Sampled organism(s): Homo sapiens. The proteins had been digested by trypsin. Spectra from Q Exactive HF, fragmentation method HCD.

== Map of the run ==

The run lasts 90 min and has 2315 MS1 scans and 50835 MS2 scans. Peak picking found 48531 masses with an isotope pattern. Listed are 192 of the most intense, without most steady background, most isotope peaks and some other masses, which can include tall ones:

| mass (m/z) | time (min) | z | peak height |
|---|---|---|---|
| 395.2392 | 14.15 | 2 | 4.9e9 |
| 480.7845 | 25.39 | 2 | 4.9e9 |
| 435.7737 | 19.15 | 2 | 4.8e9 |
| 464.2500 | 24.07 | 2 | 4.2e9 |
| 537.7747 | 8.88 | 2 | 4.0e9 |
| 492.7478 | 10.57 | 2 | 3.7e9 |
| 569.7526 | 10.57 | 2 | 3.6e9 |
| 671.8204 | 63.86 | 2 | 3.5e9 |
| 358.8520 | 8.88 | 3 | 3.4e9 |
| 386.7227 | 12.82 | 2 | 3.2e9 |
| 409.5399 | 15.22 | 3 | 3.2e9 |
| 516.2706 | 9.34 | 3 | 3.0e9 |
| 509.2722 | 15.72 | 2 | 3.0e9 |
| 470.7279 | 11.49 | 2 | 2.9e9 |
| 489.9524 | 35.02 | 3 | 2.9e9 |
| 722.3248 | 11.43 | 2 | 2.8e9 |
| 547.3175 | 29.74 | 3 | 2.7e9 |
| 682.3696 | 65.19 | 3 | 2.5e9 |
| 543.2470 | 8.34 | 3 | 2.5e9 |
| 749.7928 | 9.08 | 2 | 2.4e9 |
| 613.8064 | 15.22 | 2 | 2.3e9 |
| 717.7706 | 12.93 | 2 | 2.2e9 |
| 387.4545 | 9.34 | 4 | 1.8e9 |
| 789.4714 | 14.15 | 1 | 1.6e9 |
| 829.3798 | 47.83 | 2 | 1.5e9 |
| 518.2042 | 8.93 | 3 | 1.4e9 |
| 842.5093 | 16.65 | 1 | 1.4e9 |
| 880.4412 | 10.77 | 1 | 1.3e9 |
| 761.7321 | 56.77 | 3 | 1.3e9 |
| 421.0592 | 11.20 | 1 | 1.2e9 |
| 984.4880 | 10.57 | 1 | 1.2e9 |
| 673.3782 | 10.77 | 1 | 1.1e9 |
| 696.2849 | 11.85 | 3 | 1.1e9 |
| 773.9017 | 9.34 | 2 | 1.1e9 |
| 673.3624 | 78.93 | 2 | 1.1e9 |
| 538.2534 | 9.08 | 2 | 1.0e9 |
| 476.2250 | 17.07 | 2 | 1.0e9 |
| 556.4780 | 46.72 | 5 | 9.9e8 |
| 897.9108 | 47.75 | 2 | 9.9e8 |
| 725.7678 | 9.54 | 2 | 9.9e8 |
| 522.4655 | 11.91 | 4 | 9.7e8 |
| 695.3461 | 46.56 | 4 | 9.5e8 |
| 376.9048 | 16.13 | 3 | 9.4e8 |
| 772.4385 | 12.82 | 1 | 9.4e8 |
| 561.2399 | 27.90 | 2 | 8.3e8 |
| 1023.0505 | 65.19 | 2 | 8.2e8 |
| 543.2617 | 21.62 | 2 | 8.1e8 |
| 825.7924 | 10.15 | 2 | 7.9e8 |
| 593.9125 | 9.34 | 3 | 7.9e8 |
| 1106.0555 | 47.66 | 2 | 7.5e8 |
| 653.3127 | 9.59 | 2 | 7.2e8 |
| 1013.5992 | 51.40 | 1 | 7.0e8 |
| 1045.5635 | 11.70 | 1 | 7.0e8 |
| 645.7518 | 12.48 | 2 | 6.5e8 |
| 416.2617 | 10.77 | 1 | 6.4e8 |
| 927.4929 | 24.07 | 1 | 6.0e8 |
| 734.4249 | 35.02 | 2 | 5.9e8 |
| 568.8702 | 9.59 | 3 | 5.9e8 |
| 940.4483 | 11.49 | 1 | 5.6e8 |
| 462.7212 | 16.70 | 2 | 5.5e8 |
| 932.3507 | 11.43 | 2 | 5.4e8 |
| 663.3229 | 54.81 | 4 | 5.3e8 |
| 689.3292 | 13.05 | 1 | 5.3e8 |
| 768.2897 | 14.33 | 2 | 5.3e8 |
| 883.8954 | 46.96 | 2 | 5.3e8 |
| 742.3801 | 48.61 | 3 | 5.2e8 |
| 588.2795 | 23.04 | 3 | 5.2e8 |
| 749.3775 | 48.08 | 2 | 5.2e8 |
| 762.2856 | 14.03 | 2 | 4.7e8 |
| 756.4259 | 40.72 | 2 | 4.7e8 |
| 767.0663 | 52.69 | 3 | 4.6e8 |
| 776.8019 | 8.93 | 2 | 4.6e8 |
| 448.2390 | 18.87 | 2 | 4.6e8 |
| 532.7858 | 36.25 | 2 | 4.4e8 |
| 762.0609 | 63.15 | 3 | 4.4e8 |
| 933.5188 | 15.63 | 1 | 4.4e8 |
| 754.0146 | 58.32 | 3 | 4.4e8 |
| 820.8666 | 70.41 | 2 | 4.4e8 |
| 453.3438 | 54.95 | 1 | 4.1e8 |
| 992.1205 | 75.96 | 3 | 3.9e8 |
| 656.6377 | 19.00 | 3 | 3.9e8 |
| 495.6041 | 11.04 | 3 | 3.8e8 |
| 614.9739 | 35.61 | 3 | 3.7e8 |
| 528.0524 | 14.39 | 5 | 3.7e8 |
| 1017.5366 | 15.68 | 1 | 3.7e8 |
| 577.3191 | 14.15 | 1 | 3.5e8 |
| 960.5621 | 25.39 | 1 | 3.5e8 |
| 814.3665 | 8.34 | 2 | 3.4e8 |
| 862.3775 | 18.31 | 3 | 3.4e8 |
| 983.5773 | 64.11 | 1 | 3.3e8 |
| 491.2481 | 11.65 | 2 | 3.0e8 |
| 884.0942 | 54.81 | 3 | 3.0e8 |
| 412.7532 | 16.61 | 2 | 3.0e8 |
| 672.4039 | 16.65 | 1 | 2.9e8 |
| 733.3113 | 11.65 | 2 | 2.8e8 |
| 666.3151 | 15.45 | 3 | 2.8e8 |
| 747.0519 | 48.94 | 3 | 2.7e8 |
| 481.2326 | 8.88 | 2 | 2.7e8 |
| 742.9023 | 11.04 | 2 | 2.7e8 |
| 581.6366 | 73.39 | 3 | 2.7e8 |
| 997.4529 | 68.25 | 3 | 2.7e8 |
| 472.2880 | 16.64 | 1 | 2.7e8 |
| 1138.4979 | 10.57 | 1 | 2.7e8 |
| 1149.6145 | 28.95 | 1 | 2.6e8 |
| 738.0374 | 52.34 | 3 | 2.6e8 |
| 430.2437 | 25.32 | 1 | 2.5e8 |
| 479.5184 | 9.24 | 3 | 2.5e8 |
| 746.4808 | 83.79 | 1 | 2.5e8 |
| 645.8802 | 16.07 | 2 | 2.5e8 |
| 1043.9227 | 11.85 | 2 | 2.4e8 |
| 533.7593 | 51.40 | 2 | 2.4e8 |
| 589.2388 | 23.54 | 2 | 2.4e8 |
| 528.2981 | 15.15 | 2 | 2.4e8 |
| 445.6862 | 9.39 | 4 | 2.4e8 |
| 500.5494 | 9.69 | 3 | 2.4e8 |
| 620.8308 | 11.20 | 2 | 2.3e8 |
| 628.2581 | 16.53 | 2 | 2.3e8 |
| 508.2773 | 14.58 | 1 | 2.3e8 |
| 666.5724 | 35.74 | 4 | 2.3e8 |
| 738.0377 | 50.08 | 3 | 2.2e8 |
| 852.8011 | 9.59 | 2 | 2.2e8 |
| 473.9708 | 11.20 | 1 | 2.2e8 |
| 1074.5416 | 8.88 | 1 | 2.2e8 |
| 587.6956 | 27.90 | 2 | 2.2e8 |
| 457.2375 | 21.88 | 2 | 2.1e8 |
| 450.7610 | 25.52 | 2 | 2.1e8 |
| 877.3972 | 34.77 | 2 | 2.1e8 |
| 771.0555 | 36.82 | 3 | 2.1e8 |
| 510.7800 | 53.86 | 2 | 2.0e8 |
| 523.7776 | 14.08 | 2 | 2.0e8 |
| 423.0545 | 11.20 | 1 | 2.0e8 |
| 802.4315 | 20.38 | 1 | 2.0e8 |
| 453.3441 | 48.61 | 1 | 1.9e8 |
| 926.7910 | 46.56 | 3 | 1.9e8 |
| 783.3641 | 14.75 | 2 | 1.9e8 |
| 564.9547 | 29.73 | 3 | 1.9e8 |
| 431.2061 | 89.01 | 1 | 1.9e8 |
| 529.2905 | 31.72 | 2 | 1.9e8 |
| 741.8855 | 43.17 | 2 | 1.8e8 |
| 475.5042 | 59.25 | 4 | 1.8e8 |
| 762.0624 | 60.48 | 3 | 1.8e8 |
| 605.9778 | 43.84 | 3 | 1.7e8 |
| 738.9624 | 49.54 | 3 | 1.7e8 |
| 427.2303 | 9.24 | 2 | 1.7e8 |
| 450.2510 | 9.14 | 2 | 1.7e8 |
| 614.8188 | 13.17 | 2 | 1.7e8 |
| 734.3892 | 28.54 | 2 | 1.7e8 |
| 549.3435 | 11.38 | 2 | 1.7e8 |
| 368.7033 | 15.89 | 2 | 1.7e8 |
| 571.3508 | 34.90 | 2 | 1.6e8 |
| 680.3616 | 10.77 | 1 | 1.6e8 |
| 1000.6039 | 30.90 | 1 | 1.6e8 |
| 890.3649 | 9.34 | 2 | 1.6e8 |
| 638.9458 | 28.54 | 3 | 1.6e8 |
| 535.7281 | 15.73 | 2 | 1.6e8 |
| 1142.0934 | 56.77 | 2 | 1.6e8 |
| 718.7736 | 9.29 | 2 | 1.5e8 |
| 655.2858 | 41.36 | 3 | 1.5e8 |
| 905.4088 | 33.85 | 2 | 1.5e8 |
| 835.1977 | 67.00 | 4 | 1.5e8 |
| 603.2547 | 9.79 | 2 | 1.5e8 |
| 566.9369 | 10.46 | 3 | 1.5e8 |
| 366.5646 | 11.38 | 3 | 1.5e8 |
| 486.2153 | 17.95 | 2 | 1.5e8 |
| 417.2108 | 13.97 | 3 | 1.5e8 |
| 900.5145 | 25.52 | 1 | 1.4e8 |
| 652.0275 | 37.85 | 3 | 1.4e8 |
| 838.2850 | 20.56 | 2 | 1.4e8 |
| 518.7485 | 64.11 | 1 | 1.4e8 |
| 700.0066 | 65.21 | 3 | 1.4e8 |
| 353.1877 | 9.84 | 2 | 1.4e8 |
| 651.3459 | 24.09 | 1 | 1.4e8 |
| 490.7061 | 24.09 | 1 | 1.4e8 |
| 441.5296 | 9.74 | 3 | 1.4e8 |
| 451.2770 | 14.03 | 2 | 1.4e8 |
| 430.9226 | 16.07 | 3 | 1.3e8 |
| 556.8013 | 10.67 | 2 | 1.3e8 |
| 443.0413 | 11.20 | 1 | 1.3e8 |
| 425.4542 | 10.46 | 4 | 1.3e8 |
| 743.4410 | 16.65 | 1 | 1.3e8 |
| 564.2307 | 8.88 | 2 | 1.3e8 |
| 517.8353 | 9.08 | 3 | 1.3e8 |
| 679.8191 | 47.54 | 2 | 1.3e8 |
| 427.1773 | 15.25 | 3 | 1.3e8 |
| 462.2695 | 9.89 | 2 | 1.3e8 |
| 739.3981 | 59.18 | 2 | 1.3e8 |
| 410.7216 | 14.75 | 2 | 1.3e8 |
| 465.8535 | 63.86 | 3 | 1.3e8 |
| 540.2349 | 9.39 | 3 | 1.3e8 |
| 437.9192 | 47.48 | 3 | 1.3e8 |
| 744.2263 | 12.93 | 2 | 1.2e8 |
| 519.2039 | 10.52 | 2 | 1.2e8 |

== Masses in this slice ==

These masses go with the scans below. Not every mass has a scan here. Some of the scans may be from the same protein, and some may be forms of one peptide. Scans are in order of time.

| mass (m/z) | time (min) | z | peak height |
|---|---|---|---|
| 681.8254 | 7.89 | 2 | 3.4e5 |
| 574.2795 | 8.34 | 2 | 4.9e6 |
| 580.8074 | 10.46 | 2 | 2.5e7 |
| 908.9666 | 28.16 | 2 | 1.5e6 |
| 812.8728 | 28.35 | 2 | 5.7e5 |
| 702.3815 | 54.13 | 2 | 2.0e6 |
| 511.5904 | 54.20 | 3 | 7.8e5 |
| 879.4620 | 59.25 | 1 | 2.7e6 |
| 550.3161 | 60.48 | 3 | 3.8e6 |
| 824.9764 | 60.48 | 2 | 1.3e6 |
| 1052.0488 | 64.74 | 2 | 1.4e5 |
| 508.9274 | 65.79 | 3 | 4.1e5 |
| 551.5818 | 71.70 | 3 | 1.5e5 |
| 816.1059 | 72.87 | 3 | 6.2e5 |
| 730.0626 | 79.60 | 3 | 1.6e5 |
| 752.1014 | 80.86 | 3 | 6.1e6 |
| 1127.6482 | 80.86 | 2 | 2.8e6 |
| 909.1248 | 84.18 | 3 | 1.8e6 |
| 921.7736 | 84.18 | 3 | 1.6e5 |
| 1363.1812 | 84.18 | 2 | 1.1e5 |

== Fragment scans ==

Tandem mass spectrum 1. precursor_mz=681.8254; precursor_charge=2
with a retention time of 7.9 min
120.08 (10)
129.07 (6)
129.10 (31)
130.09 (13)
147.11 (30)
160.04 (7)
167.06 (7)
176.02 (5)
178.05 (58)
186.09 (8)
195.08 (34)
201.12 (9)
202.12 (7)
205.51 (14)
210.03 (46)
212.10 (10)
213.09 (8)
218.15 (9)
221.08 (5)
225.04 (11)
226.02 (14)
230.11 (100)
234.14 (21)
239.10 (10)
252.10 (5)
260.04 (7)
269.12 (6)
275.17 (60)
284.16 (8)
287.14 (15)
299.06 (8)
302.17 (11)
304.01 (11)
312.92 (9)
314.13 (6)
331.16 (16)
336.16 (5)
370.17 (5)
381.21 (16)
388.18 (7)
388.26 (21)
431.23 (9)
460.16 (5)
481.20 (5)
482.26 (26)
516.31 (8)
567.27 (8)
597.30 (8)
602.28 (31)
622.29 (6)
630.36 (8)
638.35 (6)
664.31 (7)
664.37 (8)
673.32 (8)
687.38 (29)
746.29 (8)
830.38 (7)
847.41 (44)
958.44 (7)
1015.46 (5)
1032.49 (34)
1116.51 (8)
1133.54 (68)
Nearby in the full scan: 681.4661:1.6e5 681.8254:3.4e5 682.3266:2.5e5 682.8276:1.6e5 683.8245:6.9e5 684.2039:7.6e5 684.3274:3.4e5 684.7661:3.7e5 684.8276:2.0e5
Candidates:
1. TQTGQC[Carbamidomethyl]GNQIGAK - 99%
Source protein: Tubulin beta 8B (TUBB8B, A6NNZ2)
Interpreted peaks:
| m/z | ion |
|---|---|
| 147.11 | y1 |
| 218.15 | y2 |
| 275.17 | y3 |
| 388.26 | y4 |
| 516.31 | y5 |
| 630.36 | y6 |
| 687.38 | y7 |
| 847.41 | y8 |
| 1032.49 | y10 |
| 1133.54 | y11 |
| 567.27 | y11^2 |
| 230.11 | b2 |
| 331.16 | b3 |
| 388.18 | b4 |
| 129.10 | y1-H2O |
| 130.09 | y1-NH3 |
| 201.12 | y2-NH3 |
| 830.38 | y8-NH3 |
| 958.44 | y9-NH3 |
| 1015.46 | y10-NH3 |
| 1116.51 | y11-NH3 |
| 622.29 | y12-H2O^2 |
| 212.10 | b2-H2O |
| 213.09 | b2-NH3 |
| 314.13 | b3-NH3 |
| 370.17 | b4-H2O |
| 202.12 | a2 |
| 129.07 | internal GA |
| 186.09 | internal GQ |
| 269.12 | internal QTG-H2O |
| 287.14 | internal QTG |
| 460.16 | internal QC[Carbamidomethyl]GN |

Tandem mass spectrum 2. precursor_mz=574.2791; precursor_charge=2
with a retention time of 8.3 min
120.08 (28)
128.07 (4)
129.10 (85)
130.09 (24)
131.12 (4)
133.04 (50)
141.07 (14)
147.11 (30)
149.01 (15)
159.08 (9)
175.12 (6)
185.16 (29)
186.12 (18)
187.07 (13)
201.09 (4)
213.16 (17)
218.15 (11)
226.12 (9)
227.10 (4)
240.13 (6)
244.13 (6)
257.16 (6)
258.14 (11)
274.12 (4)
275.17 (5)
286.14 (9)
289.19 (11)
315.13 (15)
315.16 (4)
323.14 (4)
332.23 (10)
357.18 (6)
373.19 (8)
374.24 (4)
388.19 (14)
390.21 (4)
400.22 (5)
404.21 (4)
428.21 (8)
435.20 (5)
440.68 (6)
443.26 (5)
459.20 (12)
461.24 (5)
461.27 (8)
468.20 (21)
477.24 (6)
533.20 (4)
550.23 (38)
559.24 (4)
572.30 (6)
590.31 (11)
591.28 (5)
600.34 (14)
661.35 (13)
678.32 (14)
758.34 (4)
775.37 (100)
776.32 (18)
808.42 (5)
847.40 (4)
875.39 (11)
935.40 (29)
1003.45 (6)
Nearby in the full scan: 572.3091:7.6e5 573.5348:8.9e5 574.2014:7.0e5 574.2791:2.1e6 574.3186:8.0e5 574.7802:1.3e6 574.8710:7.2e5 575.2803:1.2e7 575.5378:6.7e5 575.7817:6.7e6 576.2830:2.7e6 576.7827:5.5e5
Candidates:
1. VLC[Carbamidomethyl]PSNSSQR - 99%
Source protein: Aurora kinase A (AURKA, O14965)
Interpreted peaks:
| m/z | ion |
|---|---|
| 175.12 | y1 |
| 390.21 | y3 |
| 477.24 | y4 |
| 678.32 | y6 |
| 775.37 | y7 |
| 388.19 | y7^2 |
| 935.40 | y8 |
| 468.20 | y8^2 |
| 213.16 | b2 |
| 373.19 | b3 |
| 758.34 | b7 |
| 459.20 | y8-H2O^2 |
| 185.16 | a2 |
| 133.04 | immonium C(cam) |

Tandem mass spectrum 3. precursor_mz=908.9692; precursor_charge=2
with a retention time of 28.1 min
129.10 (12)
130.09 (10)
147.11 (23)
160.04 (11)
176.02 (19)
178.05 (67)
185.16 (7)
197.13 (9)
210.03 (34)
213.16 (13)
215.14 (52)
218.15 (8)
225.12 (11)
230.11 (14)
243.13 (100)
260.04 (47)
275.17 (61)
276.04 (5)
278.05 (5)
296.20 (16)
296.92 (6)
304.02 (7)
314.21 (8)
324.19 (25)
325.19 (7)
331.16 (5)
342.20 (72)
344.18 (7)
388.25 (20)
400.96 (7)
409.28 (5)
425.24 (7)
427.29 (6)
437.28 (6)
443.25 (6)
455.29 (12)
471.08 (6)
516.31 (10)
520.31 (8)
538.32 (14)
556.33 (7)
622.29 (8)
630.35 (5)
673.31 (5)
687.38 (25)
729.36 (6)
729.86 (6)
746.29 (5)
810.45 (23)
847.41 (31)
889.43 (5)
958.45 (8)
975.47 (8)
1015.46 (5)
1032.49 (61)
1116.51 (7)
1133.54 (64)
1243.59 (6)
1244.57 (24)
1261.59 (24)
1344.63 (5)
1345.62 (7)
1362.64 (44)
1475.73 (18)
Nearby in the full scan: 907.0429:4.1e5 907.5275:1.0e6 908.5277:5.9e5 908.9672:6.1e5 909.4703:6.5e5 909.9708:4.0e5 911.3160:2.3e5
Relative to scan 1, the neutral mass is about 454.29 Da heavier. Shared peaks include that scan's y3, y4, y5, y6, y7, y8, y10 and y11.
Candidates:
1. EIVLTQTGQC[Carbamidomethyl]GNQIGAK - 99%
Source protein: Tubulin beta 8B (TUBB8B, A6NNZ2)
Interpreted peaks:
| m/z | ion |
|---|---|
| 147.11 | y1 |
| 218.15 | y2 |
| 275.17 | y3 |
| 388.25 | y4 |
| 516.31 | y5 |
| 630.35 | y6 |
| 687.38 | y7 |
| 847.41 | y8 |
| 975.47 | y9 |
| 1032.49 | y10 |
| 1133.54 | y11 |
| 1261.59 | y12 |
| 1362.64 | y13 |
| 1475.73 | y14 |
| 243.13 | b2 |
| 342.20 | b3 |
| 455.29 | b4 |
| 556.33 | b5 |
| 129.10 | y1-H2O |
| 130.09 | y1-NH3 |
| 958.45 | y9-NH3 |
| 1015.46 | y10-NH3 |
| 1116.51 | y11-NH3 |
| 1243.59 | y12-H2O |
| 1244.57 | y12-NH3 |
| 622.29 | y12-H2O^2 |
| 1344.63 | y13-H2O |
| 1345.62 | y13-NH3 |
| 673.31 | y13-NH3^2 |
| 729.36 | y14-H2O^2 |
| 729.86 | y14-NH3^2 |
| 225.12 | b2-H2O |
| 324.19 | b3-H2O |
| 437.28 | b4-H2O |
| 538.32 | b5-H2O |
| 215.14 | a2 |
| 314.21 | a3 |
| 427.29 | a4 |
| 185.16 | internal IV-CO |
| 213.16 | internal IV |
| 230.11 | internal TQ |
| 331.16 | internal TQT |

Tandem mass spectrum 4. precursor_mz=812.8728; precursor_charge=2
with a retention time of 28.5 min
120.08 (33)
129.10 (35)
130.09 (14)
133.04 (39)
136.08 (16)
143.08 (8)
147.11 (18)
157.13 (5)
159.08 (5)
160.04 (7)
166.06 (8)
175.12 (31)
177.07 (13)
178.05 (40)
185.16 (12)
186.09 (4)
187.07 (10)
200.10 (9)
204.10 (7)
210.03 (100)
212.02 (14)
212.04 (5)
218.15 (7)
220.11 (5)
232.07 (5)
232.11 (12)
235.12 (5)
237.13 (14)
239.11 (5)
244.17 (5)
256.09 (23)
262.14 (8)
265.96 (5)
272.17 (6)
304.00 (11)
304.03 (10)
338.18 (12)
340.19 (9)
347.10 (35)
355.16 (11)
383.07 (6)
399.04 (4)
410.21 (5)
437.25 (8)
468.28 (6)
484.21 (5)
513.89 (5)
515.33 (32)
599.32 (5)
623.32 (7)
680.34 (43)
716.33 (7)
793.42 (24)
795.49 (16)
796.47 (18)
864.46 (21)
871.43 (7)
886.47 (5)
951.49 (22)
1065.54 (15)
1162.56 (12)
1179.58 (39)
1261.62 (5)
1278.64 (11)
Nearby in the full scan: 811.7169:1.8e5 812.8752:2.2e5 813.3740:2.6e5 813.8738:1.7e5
Candidates:
1. DAC[Carbamidomethyl]VNNSALGGEVYR - 99%
Source protein: Protein Spindly (SPDL1, Q96EA4)
Interpreted peaks:
| m/z | ion |
|---|---|
| 175.12 | y1 |
| 338.18 | y2 |
| 437.25 | y3 |
| 623.32 | y5 |
| 680.34 | y6 |
| 793.42 | y7 |
| 864.46 | y8 |
| 951.49 | y9 |
| 1065.54 | y10 |
| 1179.58 | y11 |
| 1278.64 | y12 |
| 187.07 | b2 |
| 347.10 | b3 |
| 1162.56 | y11-NH3 |
| 1261.62 | y12-NH3 |
| 159.08 | a2 |
| 133.04 | immonium C(cam) |
| 136.08 | immonium Y |

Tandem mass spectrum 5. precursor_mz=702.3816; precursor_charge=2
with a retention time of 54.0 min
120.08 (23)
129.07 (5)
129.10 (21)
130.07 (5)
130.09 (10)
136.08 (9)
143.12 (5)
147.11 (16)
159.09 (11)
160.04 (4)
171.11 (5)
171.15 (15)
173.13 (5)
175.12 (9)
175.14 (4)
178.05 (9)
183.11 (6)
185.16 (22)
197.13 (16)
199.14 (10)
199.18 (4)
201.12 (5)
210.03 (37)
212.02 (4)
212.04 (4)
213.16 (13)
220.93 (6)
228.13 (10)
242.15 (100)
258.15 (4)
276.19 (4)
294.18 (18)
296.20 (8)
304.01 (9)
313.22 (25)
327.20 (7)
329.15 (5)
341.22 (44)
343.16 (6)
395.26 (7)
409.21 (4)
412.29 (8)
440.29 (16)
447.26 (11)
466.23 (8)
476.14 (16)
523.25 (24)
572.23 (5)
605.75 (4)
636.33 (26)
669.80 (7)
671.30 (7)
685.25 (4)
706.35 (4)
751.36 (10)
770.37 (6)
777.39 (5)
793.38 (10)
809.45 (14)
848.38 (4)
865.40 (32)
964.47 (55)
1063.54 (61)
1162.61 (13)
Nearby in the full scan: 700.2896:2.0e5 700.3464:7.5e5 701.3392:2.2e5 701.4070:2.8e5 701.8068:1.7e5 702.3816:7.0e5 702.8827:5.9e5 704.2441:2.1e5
Candidates:
1. GALVVVNDLGGDFK - 99%
Source protein: Peroxisomal multifunctional enzyme type 2 (HSD17B4, P51659)
Interpreted peaks:
| m/z | ion |
|---|---|
| 147.11 | y1 |
| 294.18 | y2 |
| 409.21 | y3 |
| 466.23 | y4 |
| 523.25 | y5 |
| 636.33 | y6 |
| 751.36 | y7 |
| 865.40 | y8 |
| 964.47 | y9 |
| 1063.54 | y10 |
| 1162.61 | y11 |
| 129.07 | b2 |
| 242.15 | b3 |
| 341.22 | b4 |
| 440.29 | b5 |
| 129.10 | y1-H2O |
| 130.09 | y1-NH3 |
| 848.38 | y8-NH3 |
| 313.22 | a4 |
| 412.29 | a5 |
| 143.12 | internal LG-CO |
| 171.11 | internal LG |
| 171.15 | internal VV-CO |
| 185.16 | internal LV-CO |
| 199.14 | internal VV |
| 213.16 | internal LV |
| 228.13 | internal LGG |
| 329.15 | internal VND |
| 343.16 | internal NDL |
| 120.08 | immonium F |

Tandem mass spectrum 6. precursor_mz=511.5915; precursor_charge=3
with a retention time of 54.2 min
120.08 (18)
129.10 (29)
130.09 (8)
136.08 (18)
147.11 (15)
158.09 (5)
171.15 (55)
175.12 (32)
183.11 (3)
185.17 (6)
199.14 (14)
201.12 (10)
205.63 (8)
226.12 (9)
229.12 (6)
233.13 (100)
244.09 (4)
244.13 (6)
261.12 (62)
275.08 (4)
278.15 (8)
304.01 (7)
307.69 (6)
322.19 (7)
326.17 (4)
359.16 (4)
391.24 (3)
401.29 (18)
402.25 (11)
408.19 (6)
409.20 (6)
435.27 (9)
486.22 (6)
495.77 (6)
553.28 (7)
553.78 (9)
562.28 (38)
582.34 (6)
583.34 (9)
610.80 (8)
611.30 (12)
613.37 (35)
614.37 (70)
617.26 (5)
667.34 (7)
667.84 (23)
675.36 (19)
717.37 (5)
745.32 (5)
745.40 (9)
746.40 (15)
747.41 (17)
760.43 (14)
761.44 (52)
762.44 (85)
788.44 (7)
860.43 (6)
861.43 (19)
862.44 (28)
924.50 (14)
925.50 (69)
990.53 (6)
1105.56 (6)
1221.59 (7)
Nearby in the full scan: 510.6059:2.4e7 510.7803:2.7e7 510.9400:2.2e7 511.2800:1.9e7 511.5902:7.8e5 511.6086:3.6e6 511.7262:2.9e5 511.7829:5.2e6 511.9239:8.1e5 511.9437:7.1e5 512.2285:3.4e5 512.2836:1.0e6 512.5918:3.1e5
Candidates:
1. IEDAGMQLLC[Carbamidomethyl]GGLR - 90%
Source protein: NACHT, LRR and PYD domains-containing protein 11 (NLRP11, P59045)
Interpreted peaks:
| m/z | ion |
|---|---|
| 175.12 | y1 |
| 402.25 | y4 |
| 562.28 | y5 |
| 675.36 | y6 |
| 788.44 | y7 |
| 486.22 | b5 |
| 617.26 | b6 |
| 745.32 | b7 |
| 158.09 | y1-NH3 |
Probable second peptide in the scan: VVLDDKDYFLFR (3+), giving b2 199.14, y2 322.19, y3 435.27, y4 582.34, y5 745.40, y6 860.43

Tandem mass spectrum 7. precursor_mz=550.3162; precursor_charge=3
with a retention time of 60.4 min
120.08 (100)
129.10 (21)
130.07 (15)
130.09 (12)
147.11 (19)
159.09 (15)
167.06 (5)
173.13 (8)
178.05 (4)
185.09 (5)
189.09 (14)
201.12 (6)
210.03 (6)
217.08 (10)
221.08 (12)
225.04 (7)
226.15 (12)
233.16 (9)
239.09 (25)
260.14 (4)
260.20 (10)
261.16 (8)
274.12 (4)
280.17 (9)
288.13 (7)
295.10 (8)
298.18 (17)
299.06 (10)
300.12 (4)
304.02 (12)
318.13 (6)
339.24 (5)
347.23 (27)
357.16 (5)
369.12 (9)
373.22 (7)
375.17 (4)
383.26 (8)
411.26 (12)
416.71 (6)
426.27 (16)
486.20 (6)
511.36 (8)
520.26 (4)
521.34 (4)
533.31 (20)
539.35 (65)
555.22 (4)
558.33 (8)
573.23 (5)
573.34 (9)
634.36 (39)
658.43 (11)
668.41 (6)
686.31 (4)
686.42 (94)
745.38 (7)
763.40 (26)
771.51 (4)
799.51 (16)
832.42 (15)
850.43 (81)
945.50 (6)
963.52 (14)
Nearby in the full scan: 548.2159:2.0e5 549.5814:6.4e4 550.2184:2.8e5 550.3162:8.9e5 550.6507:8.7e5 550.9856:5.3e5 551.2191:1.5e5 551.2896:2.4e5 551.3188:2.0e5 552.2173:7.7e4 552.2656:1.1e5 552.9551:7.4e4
Candidates:
1. KPSLIFLSETWSLK - 99%
Source protein: NACHT, LRR and PYD domains-containing protein 11 (NLRP11, P59045)
Interpreted peaks:
| m/z | ion |
|---|---|
| 147.11 | y1 |
| 260.20 | y2 |
| 347.23 | y3 |
| 533.31 | y4 |
| 634.36 | y5 |
| 763.40 | y6 |
| 850.43 | y7 |
| 963.52 | y8 |
| 226.15 | b2 |
| 426.27 | b4 |
| 539.35 | b5 |
| 686.42 | b6 |
| 799.51 | b7 |
| 129.10 | y1-H2O |
| 130.09 | y1-NH3 |
| 745.38 | y6-H2O |
| 832.42 | y7-H2O |
| 416.71 | y7-H2O^2 |
| 945.50 | y8-H2O |
| 521.34 | b5-H2O |
| 668.41 | b6-H2O |
| 511.36 | a5 |
| 658.43 | a6 |
| 771.51 | a7 |
| 173.13 | internal SL-CO |
| 185.09 | internal PS |
| 189.09 | internal SE-CO |
| 201.12 | internal SL |
| 217.08 | internal SE |
| 233.16 | internal IF-CO |
| 260.14 | internal TW-CO |
| 261.16 | internal IF |
| 274.12 | internal WS |
| 280.17 | internal PSL-H2O |
| 288.13 | internal TW |
| 298.18 | internal PSL |
| 300.12 | internal SET-H2O |
| 318.13 | internal SET |
| 357.16 | internal TWS-H2O |
| 375.17 | internal TWS |
| 411.26 | internal PSLI |
| 558.33 | internal PSLIF |
| 120.08 | immonium F |
| 159.09 | immonium W |

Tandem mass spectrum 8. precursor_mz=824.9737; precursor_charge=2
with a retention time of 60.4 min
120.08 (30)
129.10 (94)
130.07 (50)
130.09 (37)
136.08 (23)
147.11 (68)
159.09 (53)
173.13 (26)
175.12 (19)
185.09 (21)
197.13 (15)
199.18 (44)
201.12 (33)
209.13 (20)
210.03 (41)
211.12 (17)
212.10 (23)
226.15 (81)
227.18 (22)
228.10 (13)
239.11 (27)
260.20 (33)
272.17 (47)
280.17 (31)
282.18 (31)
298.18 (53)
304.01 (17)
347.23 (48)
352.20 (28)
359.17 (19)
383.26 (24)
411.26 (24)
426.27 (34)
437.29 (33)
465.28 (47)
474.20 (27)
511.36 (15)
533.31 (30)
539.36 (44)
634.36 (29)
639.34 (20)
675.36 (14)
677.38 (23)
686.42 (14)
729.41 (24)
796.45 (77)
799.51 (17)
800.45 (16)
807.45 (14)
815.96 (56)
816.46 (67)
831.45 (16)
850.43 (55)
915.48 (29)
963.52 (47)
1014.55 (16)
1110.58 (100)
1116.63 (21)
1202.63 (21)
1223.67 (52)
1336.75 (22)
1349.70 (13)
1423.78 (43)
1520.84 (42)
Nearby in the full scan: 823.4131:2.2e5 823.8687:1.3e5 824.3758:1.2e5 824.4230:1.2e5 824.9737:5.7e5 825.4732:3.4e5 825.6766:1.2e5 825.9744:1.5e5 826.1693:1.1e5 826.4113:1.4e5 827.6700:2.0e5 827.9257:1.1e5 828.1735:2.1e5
The same neutral mass as scan 7, in a different charge state and at about the same time. Shared peaks include scan 7's b7, y1, y2, y3, y4, y5, y7 and y8.
Candidates:
1. KPSLIFLSETWSLK - 99%
Source protein: NACHT, LRR and PYD domains-containing protein 11 (NLRP11, P59045)
Interpreted peaks:
| m/z | ion |
|---|---|
| 147.11 | y1 |
| 260.20 | y2 |
| 347.23 | y3 |
| 533.31 | y4 |
| 634.36 | y5 |
| 850.43 | y7 |
| 963.52 | y8 |
| 1110.58 | y9 |
| 1223.67 | y10 |
| 1336.75 | y11 |
| 1423.78 | y12 |
| 1520.84 | y13 |
| 226.15 | b2 |
| 426.27 | b4 |
| 539.36 | b5 |
| 686.42 | b6 |
| 799.51 | b7 |
| 1116.63 | b10 |
| 129.10 | y1-H2O |
| 130.09 | y1-NH3 |
| 209.13 | b2-NH3 |
| 511.36 | a5 |
| 815.96 | precursor-H2O^2 |
| 816.46 | precursor-NH3^2 |
| 173.13 | internal SL-CO |
| 185.09 | internal PS |
| 199.18 | internal LI-CO |
| 201.12 | internal SL |
| 227.18 | internal LI |
| 280.17 | internal PSL-H2O |
| 298.18 | internal PSL |
| 411.26 | internal PSLI |
| 120.08 | immonium F |
| 159.09 | immonium W |

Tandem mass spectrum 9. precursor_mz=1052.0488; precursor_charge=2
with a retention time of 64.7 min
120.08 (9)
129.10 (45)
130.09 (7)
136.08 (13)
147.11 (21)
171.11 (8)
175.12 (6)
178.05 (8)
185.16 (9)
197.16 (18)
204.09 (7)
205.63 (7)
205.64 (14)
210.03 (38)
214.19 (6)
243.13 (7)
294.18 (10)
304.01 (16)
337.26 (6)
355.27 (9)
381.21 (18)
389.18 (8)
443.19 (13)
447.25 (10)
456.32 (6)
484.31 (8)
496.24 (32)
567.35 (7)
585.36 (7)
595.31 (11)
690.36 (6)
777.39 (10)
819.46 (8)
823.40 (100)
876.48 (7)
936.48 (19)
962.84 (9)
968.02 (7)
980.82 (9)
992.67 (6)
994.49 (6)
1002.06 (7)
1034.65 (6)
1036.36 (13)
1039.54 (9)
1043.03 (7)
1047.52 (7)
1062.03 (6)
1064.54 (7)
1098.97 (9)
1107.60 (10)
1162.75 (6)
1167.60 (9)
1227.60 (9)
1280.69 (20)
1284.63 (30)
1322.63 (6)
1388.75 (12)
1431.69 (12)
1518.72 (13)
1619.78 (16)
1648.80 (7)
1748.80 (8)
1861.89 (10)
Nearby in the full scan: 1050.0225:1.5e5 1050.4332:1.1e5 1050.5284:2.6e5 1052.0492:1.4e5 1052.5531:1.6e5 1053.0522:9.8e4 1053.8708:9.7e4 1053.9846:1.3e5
Candidates:
1. KILETSFGYQLPMVDSFK - 99%
Source protein: NACHT, LRR and PYD domains-containing protein 11 (NLRP11, P59045)
Interpreted peaks:
| m/z | ion |
|---|---|
| 147.11 | y1 |
| 294.18 | y2 |
| 381.21 | y3 |
| 496.24 | y4 |
| 595.31 | y5 |
| 823.40 | y7 |
| 936.48 | y8 |
| 1064.54 | y9 |
| 1227.60 | y10 |
| 1284.63 | y11 |
| 1431.69 | y12 |
| 1518.72 | y13 |
| 1619.78 | y14 |
| 1748.80 | y15 |
| 1861.89 | y16 |
| 355.27 | b3 |
| 484.31 | b4 |
| 585.36 | b5 |
| 819.46 | b7 |
| 876.48 | b8 |
| 1039.54 | b9 |
| 1167.60 | b10 |
| 1280.69 | b11 |
| 129.10 | y1-H2O |
| 130.09 | y1-NH3 |
| 1047.52 | y9-NH3 |
| 337.26 | b3-H2O |
| 567.35 | b5-H2O |
| 214.19 | a2 |
| 456.32 | a4 |
| 1043.03 | precursor-H2O^2 |
| 243.13 | internal LE |
| 443.19 | internal PMVD |
| 120.08 | immonium F |
| 136.08 | immonium Y |

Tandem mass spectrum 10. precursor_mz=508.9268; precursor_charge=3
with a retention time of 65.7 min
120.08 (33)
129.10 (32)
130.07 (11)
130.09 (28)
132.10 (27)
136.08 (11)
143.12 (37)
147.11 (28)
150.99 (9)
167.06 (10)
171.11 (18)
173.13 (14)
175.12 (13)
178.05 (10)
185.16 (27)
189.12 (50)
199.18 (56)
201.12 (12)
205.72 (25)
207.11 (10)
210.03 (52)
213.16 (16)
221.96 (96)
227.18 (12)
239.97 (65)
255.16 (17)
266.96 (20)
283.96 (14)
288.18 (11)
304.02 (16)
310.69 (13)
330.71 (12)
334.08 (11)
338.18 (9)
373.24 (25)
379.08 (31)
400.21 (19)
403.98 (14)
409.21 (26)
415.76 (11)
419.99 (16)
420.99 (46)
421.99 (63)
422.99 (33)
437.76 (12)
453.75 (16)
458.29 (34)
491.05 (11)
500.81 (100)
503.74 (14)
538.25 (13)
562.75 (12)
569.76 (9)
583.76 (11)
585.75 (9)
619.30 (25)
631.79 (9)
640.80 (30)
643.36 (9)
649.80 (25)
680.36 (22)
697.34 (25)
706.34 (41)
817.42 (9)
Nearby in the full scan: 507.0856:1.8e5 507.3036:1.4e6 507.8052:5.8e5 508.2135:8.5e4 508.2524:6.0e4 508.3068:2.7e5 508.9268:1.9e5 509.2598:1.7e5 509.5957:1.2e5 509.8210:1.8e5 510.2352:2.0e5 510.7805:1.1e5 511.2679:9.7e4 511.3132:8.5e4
Candidates: unassigned

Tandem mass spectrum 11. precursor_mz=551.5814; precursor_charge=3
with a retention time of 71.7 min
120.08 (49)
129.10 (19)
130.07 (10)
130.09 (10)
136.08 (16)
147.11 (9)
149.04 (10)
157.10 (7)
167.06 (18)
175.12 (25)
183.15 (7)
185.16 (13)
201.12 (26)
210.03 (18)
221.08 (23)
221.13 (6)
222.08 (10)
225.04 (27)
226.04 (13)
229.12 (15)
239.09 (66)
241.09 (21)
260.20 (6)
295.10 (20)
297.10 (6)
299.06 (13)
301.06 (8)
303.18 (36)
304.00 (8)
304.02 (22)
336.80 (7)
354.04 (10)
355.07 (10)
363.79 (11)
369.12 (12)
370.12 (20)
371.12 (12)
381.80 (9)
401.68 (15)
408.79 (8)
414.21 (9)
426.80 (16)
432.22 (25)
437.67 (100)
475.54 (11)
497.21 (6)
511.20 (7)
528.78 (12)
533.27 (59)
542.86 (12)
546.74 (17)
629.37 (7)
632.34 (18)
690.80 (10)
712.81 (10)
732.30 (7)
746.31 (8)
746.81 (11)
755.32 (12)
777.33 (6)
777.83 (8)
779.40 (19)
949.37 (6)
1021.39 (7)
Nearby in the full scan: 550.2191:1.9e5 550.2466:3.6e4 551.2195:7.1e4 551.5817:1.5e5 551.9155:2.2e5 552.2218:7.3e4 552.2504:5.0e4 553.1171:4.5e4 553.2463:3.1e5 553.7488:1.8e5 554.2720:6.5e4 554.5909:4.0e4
Candidates:
1. VEFTFPDFVTEGAR + a calcium ion in place of two protons (+37.947 Da) (site open) - 90%
Source protein: Aurora kinase A (AURKA, O14965)
Interpreted peaks:
| m/z | ion |
|---|---|
| 175.12 | y1 |
| 303.18 | y3 |
| 432.22 | y4 |
| 533.27 | y5 |
| 632.34 | y6 |
| 779.40 | y7 |
| 712.81 | y12^2 |
| 475.54 | y12^3 |
| 777.33 | y13^2 |
| 229.12 | b2 |
| 1021.39 | b8 |
| 414.21 | y4-H2O |
| 201.12 | a2 |
| 120.08 | immonium F |
| 777.83 | y13^2 13C |

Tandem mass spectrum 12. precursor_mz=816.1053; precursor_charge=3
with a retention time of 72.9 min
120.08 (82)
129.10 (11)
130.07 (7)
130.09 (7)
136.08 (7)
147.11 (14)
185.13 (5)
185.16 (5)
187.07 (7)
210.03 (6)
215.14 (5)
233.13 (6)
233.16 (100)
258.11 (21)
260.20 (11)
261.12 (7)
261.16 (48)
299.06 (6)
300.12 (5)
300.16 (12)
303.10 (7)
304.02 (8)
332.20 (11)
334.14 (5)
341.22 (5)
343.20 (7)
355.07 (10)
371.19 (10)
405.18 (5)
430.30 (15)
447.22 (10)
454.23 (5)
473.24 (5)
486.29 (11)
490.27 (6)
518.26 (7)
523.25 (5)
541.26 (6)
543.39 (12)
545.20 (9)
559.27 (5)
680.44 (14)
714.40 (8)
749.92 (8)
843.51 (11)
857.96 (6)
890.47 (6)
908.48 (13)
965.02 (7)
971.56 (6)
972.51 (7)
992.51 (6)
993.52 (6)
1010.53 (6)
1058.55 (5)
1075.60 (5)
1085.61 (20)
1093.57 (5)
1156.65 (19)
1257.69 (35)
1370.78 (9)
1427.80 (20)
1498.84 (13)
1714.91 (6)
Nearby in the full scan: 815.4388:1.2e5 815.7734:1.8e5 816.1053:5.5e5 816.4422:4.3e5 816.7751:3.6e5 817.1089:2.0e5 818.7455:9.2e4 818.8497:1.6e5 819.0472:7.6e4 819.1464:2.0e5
Candidates:
1. FLADALTSEAGLTANQYHLGLLK - 99%
Source protein: NACHT, LRR and PYD domains-containing protein 11 (NLRP11, P59045)
Interpreted peaks:
| m/z | ion |
|---|---|
| 147.11 | y1 |
| 260.20 | y2 |
| 430.30 | y4 |
| 543.39 | y5 |
| 680.44 | y6 |
| 843.51 | y7 |
| 971.56 | y8 |
| 486.29 | y8^2 |
| 1085.61 | y9 |
| 1156.65 | y10 |
| 1257.69 | y11 |
| 1370.78 | y12 |
| 1427.80 | y13 |
| 714.40 | y13^2 |
| 1498.84 | y14 |
| 749.92 | y14^2 |
| 1714.91 | y16 |
| 857.96 | y16^2 |
| 908.48 | y17^2 |
| 965.02 | y18^2 |
| 1093.57 | y21^2 |
| 261.16 | b2 |
| 332.20 | b3 |
| 447.22 | b4 |
| 518.26 | b5 |
| 129.10 | y1-H2O |
| 130.09 | y1-NH3 |
| 233.16 | a2 |
| 490.27 | a5 |
| 185.13 | internal LA |
| 187.07 | internal AD |
| 215.14 | internal LT |
| 258.11 | internal ADA |
| 300.16 | internal LAD |
| 343.20 | internal AGLT |
| 371.19 | internal LADA |
| 120.08 | immonium F |
| 136.08 | immonium Y |

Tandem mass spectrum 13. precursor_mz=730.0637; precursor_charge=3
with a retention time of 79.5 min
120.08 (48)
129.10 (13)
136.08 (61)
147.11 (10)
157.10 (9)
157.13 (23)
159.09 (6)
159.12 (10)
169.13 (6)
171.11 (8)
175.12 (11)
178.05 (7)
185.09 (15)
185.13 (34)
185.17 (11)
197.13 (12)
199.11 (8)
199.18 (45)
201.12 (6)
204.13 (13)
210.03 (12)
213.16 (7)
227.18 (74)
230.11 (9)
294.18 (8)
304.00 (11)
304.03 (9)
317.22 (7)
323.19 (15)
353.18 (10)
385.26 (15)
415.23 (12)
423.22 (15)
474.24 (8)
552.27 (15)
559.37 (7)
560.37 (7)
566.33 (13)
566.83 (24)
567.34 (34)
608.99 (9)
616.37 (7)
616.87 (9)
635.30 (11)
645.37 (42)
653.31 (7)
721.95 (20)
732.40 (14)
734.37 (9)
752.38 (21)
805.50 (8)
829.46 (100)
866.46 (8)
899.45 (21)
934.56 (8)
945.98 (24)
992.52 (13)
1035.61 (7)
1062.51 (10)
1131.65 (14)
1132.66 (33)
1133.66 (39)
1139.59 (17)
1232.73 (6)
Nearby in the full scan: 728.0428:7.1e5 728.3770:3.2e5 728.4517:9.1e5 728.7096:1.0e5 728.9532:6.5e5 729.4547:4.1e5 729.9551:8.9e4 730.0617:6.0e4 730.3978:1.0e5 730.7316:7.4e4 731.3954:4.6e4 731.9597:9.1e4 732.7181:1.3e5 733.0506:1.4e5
Candidates:
1. ALIPPVEETVFYPSPYPIR - 99%
Source protein: Presenilin-associated rhomboid-like protein, mitochondrial (PARL, Q9H300)
Interpreted peaks:
| m/z | ion |
|---|---|
| 175.12 | y1 |
| 385.26 | y3 |
| 645.37 | y5 |
| 323.19 | y5^2 |
| 732.40 | y6 |
| 829.46 | y7 |
| 415.23 | y7^2 |
| 992.52 | y8 |
| 1139.59 | y9 |
| 945.98 | y16^2 |
| 185.13 | b2 |
| 157.13 | a2 |
| 294.18 | internal PPV |
| 423.22 | internal PPVE |
| 552.27 | internal PPVEE |
| 653.31 | internal PPVEET |
| 120.08 | immonium F |
| 136.08 | immonium Y |

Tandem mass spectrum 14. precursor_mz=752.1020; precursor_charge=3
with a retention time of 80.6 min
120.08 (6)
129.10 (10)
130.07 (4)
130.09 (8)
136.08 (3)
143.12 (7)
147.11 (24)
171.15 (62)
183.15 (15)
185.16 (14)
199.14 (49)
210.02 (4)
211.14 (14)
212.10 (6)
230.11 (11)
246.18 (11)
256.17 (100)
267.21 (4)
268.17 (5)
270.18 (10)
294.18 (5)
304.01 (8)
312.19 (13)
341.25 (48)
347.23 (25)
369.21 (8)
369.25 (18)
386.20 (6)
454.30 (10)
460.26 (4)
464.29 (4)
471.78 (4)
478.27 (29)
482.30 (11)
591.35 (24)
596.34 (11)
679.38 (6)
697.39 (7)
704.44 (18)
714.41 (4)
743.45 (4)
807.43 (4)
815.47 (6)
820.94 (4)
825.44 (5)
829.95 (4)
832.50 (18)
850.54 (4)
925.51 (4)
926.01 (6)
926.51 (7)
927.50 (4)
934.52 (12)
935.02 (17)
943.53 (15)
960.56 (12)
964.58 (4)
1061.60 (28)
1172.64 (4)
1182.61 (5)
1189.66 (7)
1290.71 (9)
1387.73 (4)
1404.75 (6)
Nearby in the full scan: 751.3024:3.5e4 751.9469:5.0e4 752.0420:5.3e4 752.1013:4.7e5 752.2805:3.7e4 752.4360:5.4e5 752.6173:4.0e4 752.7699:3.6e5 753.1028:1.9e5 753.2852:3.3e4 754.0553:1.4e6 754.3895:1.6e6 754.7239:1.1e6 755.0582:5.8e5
Candidates:
1. VVGLPLTGLNTQTQQLLMTVK - 99%
Source protein: NACHT, LRR and PYD domains-containing protein 11 (NLRP11, P59045)
Interpreted peaks:
| m/z | ion |
|---|---|
| 147.11 | y1 |
| 246.18 | y2 |
| 347.23 | y3 |
| 478.27 | y4 |
| 591.35 | y5 |
| 704.44 | y6 |
| 832.50 | y7 |
| 960.56 | y8 |
| 1061.60 | y9 |
| 1189.66 | y10 |
| 1290.71 | y11 |
| 1404.75 | y12 |
| 943.53 | y17^2 |
| 199.14 | b2 |
| 256.17 | b3 |
| 369.25 | b4 |
| 850.54 | b9 |
| 964.58 | b10 |
| 129.10 | y1-H2O |
| 130.09 | y1-NH3 |
| 460.26 | y4-H2O |
| 815.47 | y7-NH3 |
| 471.78 | y8-H2O^2 |
| 1172.64 | y10-NH3 |
| 1387.73 | y12-NH3 |
| 829.95 | y15-NH3^2 |
| 934.52 | y17-H2O^2 |
| 935.02 | y17-NH3^2 |
| 171.15 | a2 |
| 341.25 | a4 |
| 183.15 | internal LP-CO |
| 211.14 | internal LP |
| 212.10 | internal TQ-H2O |
| 230.11 | internal TQ |
| 268.17 | internal GLP |
| 270.18 | internal VGL |
| 294.18 | internal PLT-H2O |
| 312.19 | internal PLT |
| 369.21 | internal PLTG |
| 386.20 | internal TGLN |
| 482.30 | internal PLTGL |
| 596.34 | internal PLTGLN |

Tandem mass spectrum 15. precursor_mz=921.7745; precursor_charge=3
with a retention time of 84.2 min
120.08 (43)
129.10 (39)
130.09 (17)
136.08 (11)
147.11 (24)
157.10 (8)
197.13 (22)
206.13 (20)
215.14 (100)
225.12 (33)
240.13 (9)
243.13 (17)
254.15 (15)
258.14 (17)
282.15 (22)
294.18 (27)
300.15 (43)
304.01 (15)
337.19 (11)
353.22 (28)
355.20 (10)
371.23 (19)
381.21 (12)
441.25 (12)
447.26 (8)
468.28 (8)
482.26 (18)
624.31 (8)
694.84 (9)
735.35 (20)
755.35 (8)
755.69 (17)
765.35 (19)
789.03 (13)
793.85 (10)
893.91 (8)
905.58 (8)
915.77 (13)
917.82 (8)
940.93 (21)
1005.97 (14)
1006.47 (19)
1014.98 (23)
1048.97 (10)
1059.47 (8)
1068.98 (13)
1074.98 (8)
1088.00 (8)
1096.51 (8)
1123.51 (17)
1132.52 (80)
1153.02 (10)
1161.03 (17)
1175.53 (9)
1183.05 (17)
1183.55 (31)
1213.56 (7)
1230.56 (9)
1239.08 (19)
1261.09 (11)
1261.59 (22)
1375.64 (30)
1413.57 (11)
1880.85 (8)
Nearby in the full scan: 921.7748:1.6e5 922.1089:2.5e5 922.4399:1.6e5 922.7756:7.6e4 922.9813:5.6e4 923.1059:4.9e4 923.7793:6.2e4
Candidates:
1. EIGVTPASQPGSIIPNSNLDYMFFK with a calcium ion in place of two protons (+37.947 Da) (unlocalised) - 40%
2. something unlisted - 60%
Source protein: NACHT, LRR and PYD domains-containing protein 11 (NLRP11, P59045), if the peptide is right
Interpreted peaks:
| m/z | ion |
|---|---|
| 147.11 | y1 |
| 294.18 | y2 |
| 441.25 | y3 |
| 735.35 | y5 |
| 1413.57 | y11 |
| 1880.85 | y16 |
| 940.93 | y16^2 |
| 1132.52 | y20^2 |
| 1183.05 | y21^2 |
| 1261.09 | y23^2 |
| 243.13 | b2 |
| 300.15 | b3 |
| 129.10 | y1-H2O |
| 130.09 | y1-NH3 |
| 1074.98 | y19-H2O^2 |
| 1123.51 | y20-H2O^2 |
| 225.12 | b2-H2O |
| 282.15 | b3-H2O |
| 381.21 | b4-H2O |
| 482.26 | b5-H2O |
| 215.14 | a2 |
| 915.77 | precursor-H2O^3 |
| 157.10 | internal GV |
| 240.13 | internal GVT-H2O |
| 258.14 | internal GVT |
| 355.20 | internal GVTP |
| 371.23 | internal IGVT |
| 468.28 | internal PGSII |
| 120.08 | immonium F |
| 136.08 | immonium Y |
| 1183.55 | y21^2 13C |
| 1261.59 | y23^2 13C |

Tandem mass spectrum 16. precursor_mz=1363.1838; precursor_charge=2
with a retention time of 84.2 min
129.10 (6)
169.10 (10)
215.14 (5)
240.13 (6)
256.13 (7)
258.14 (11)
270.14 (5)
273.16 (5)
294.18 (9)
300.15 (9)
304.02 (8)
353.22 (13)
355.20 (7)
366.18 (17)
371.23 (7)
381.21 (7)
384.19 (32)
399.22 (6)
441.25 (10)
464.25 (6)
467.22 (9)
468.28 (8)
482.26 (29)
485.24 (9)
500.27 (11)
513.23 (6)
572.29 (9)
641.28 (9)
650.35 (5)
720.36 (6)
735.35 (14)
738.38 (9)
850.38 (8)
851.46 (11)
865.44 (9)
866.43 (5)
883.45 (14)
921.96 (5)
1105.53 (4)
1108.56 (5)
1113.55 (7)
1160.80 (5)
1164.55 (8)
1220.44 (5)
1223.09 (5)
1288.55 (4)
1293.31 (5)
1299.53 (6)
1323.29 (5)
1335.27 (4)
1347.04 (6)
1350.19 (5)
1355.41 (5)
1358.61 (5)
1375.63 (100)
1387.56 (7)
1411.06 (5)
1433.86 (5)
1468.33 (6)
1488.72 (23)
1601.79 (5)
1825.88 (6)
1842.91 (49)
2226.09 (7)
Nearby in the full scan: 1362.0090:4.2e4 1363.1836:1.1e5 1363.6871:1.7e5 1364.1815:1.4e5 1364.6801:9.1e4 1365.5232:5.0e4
Candidates:
1. EIGVTPASQPGSIIPNSNLDYMFFK - 99%
Source protein: NACHT, LRR and PYD domains-containing protein 11 (NLRP11, P59045)
Interpreted peaks:
| m/z | ion |
|---|---|
| 294.18 | y2 |
| 441.25 | y3 |
| 572.29 | y4 |
| 735.35 | y5 |
| 850.38 | y6 |
| 1164.55 | y9 |
| 1375.63 | y11 |
| 1488.72 | y12 |
| 1601.79 | y13 |
| 1842.91 | y16 |
| 921.96 | y16^2 |
| 2226.09 | y20 |
| 1113.55 | y20^2 |
| 300.15 | b3 |
| 399.22 | b4 |
| 500.27 | b5 |
| 883.45 | b9 |
| 129.10 | y1-H2O |
| 1358.61 | y11-NH3 |
| 1825.88 | y16-NH3 |
| 381.21 | b4-H2O |
| 482.26 | b5-H2O |
| 650.35 | b7-H2O |
| 865.44 | b9-H2O |
| 866.43 | b9-NH3 |
| 215.14 | a2 |
| 371.23 | a4 |
| 169.10 | internal PA |
| 240.13 | internal GVT-H2O |
| 256.13 | internal PAS |
| 258.14 | internal GVT |
| 270.14 | internal TPA |
| 355.20 | internal GVTP |
| 384.19 | internal PASQ |
| 468.28 | internal PGSII |

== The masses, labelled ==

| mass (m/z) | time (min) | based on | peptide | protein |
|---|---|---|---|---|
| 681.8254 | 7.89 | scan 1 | TQTGQC[Carbamidomethyl]GNQIGAK | TUBB8B |
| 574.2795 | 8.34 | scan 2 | VLC[Carbamidomethyl]PSNSSQR | AURKA |
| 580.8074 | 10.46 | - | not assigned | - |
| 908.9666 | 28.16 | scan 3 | EIVLTQTGQC[Carbamidomethyl]GNQIGAK | TUBB8B |
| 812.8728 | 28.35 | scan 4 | DAC[Carbamidomethyl]VNNSALGGEVYR | SPDL1 |
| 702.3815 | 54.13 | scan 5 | GALVVVNDLGGDFK | HSD17B4 |
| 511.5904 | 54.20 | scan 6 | IEDAGMQLLC[Carbamidomethyl]GGLR | NLRP11 |
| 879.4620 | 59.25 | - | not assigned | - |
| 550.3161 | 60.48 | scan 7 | KPSLIFLSETWSLK | NLRP11 |
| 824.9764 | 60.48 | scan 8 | KPSLIFLSETWSLK | NLRP11 |
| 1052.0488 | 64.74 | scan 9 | KILETSFGYQLPMVDSFK | NLRP11 |
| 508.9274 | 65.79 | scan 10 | not assigned | - |
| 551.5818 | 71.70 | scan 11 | VEFTFPDFVTEGAR plus a calcium ion in place of two protons (+37.947 Da), site not determined | AURKA |
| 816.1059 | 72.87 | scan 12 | FLADALTSEAGLTANQYHLGLLK | NLRP11 |
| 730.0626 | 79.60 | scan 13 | ALIPPVEETVFYPSPYPIR | PARL |
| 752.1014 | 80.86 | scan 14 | VVGLPLTGLNTQTQQLLMTVK | NLRP11 |
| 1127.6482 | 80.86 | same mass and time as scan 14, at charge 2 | VVGLPLTGLNTQTQQLLMTVK | NLRP11 |
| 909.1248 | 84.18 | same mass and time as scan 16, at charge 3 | EIGVTPASQPGSIIPNSNLDYMFFK | NLRP11 |
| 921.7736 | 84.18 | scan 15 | EIGVTPASQPGSIIPNSNLDYMFFK + a calcium ion in place of two protons (+37.947 Da) (site open) (only a guess) | NLRP11, if the peptide is right |
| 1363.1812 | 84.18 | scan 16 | EIGVTPASQPGSIIPNSNLDYMFFK | NLRP11 |

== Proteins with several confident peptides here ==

- Scans 1 and 3: 2 peptides of Tubulin beta 8B (TUBB8B, A6NNZ2). These scans cover residues 3-19 of its 444 residues.
- Scans 2 and 11: 2 peptides of Aurora kinase A (AURKA, O14965). These scans cover residues 47-56 and 344-357 of its 403 residues.
- Scans 6, 7, 8, 9, 12, 14 and 16: 6 peptides of NACHT, LRR and PYD domains-containing protein 11 (NLRP11, P59045). These scans cover residues 373-395, 505-522, 872-885, 950-970, 973-986 and 990-1014 of its 1033 residues. Scan 15 may belong here too.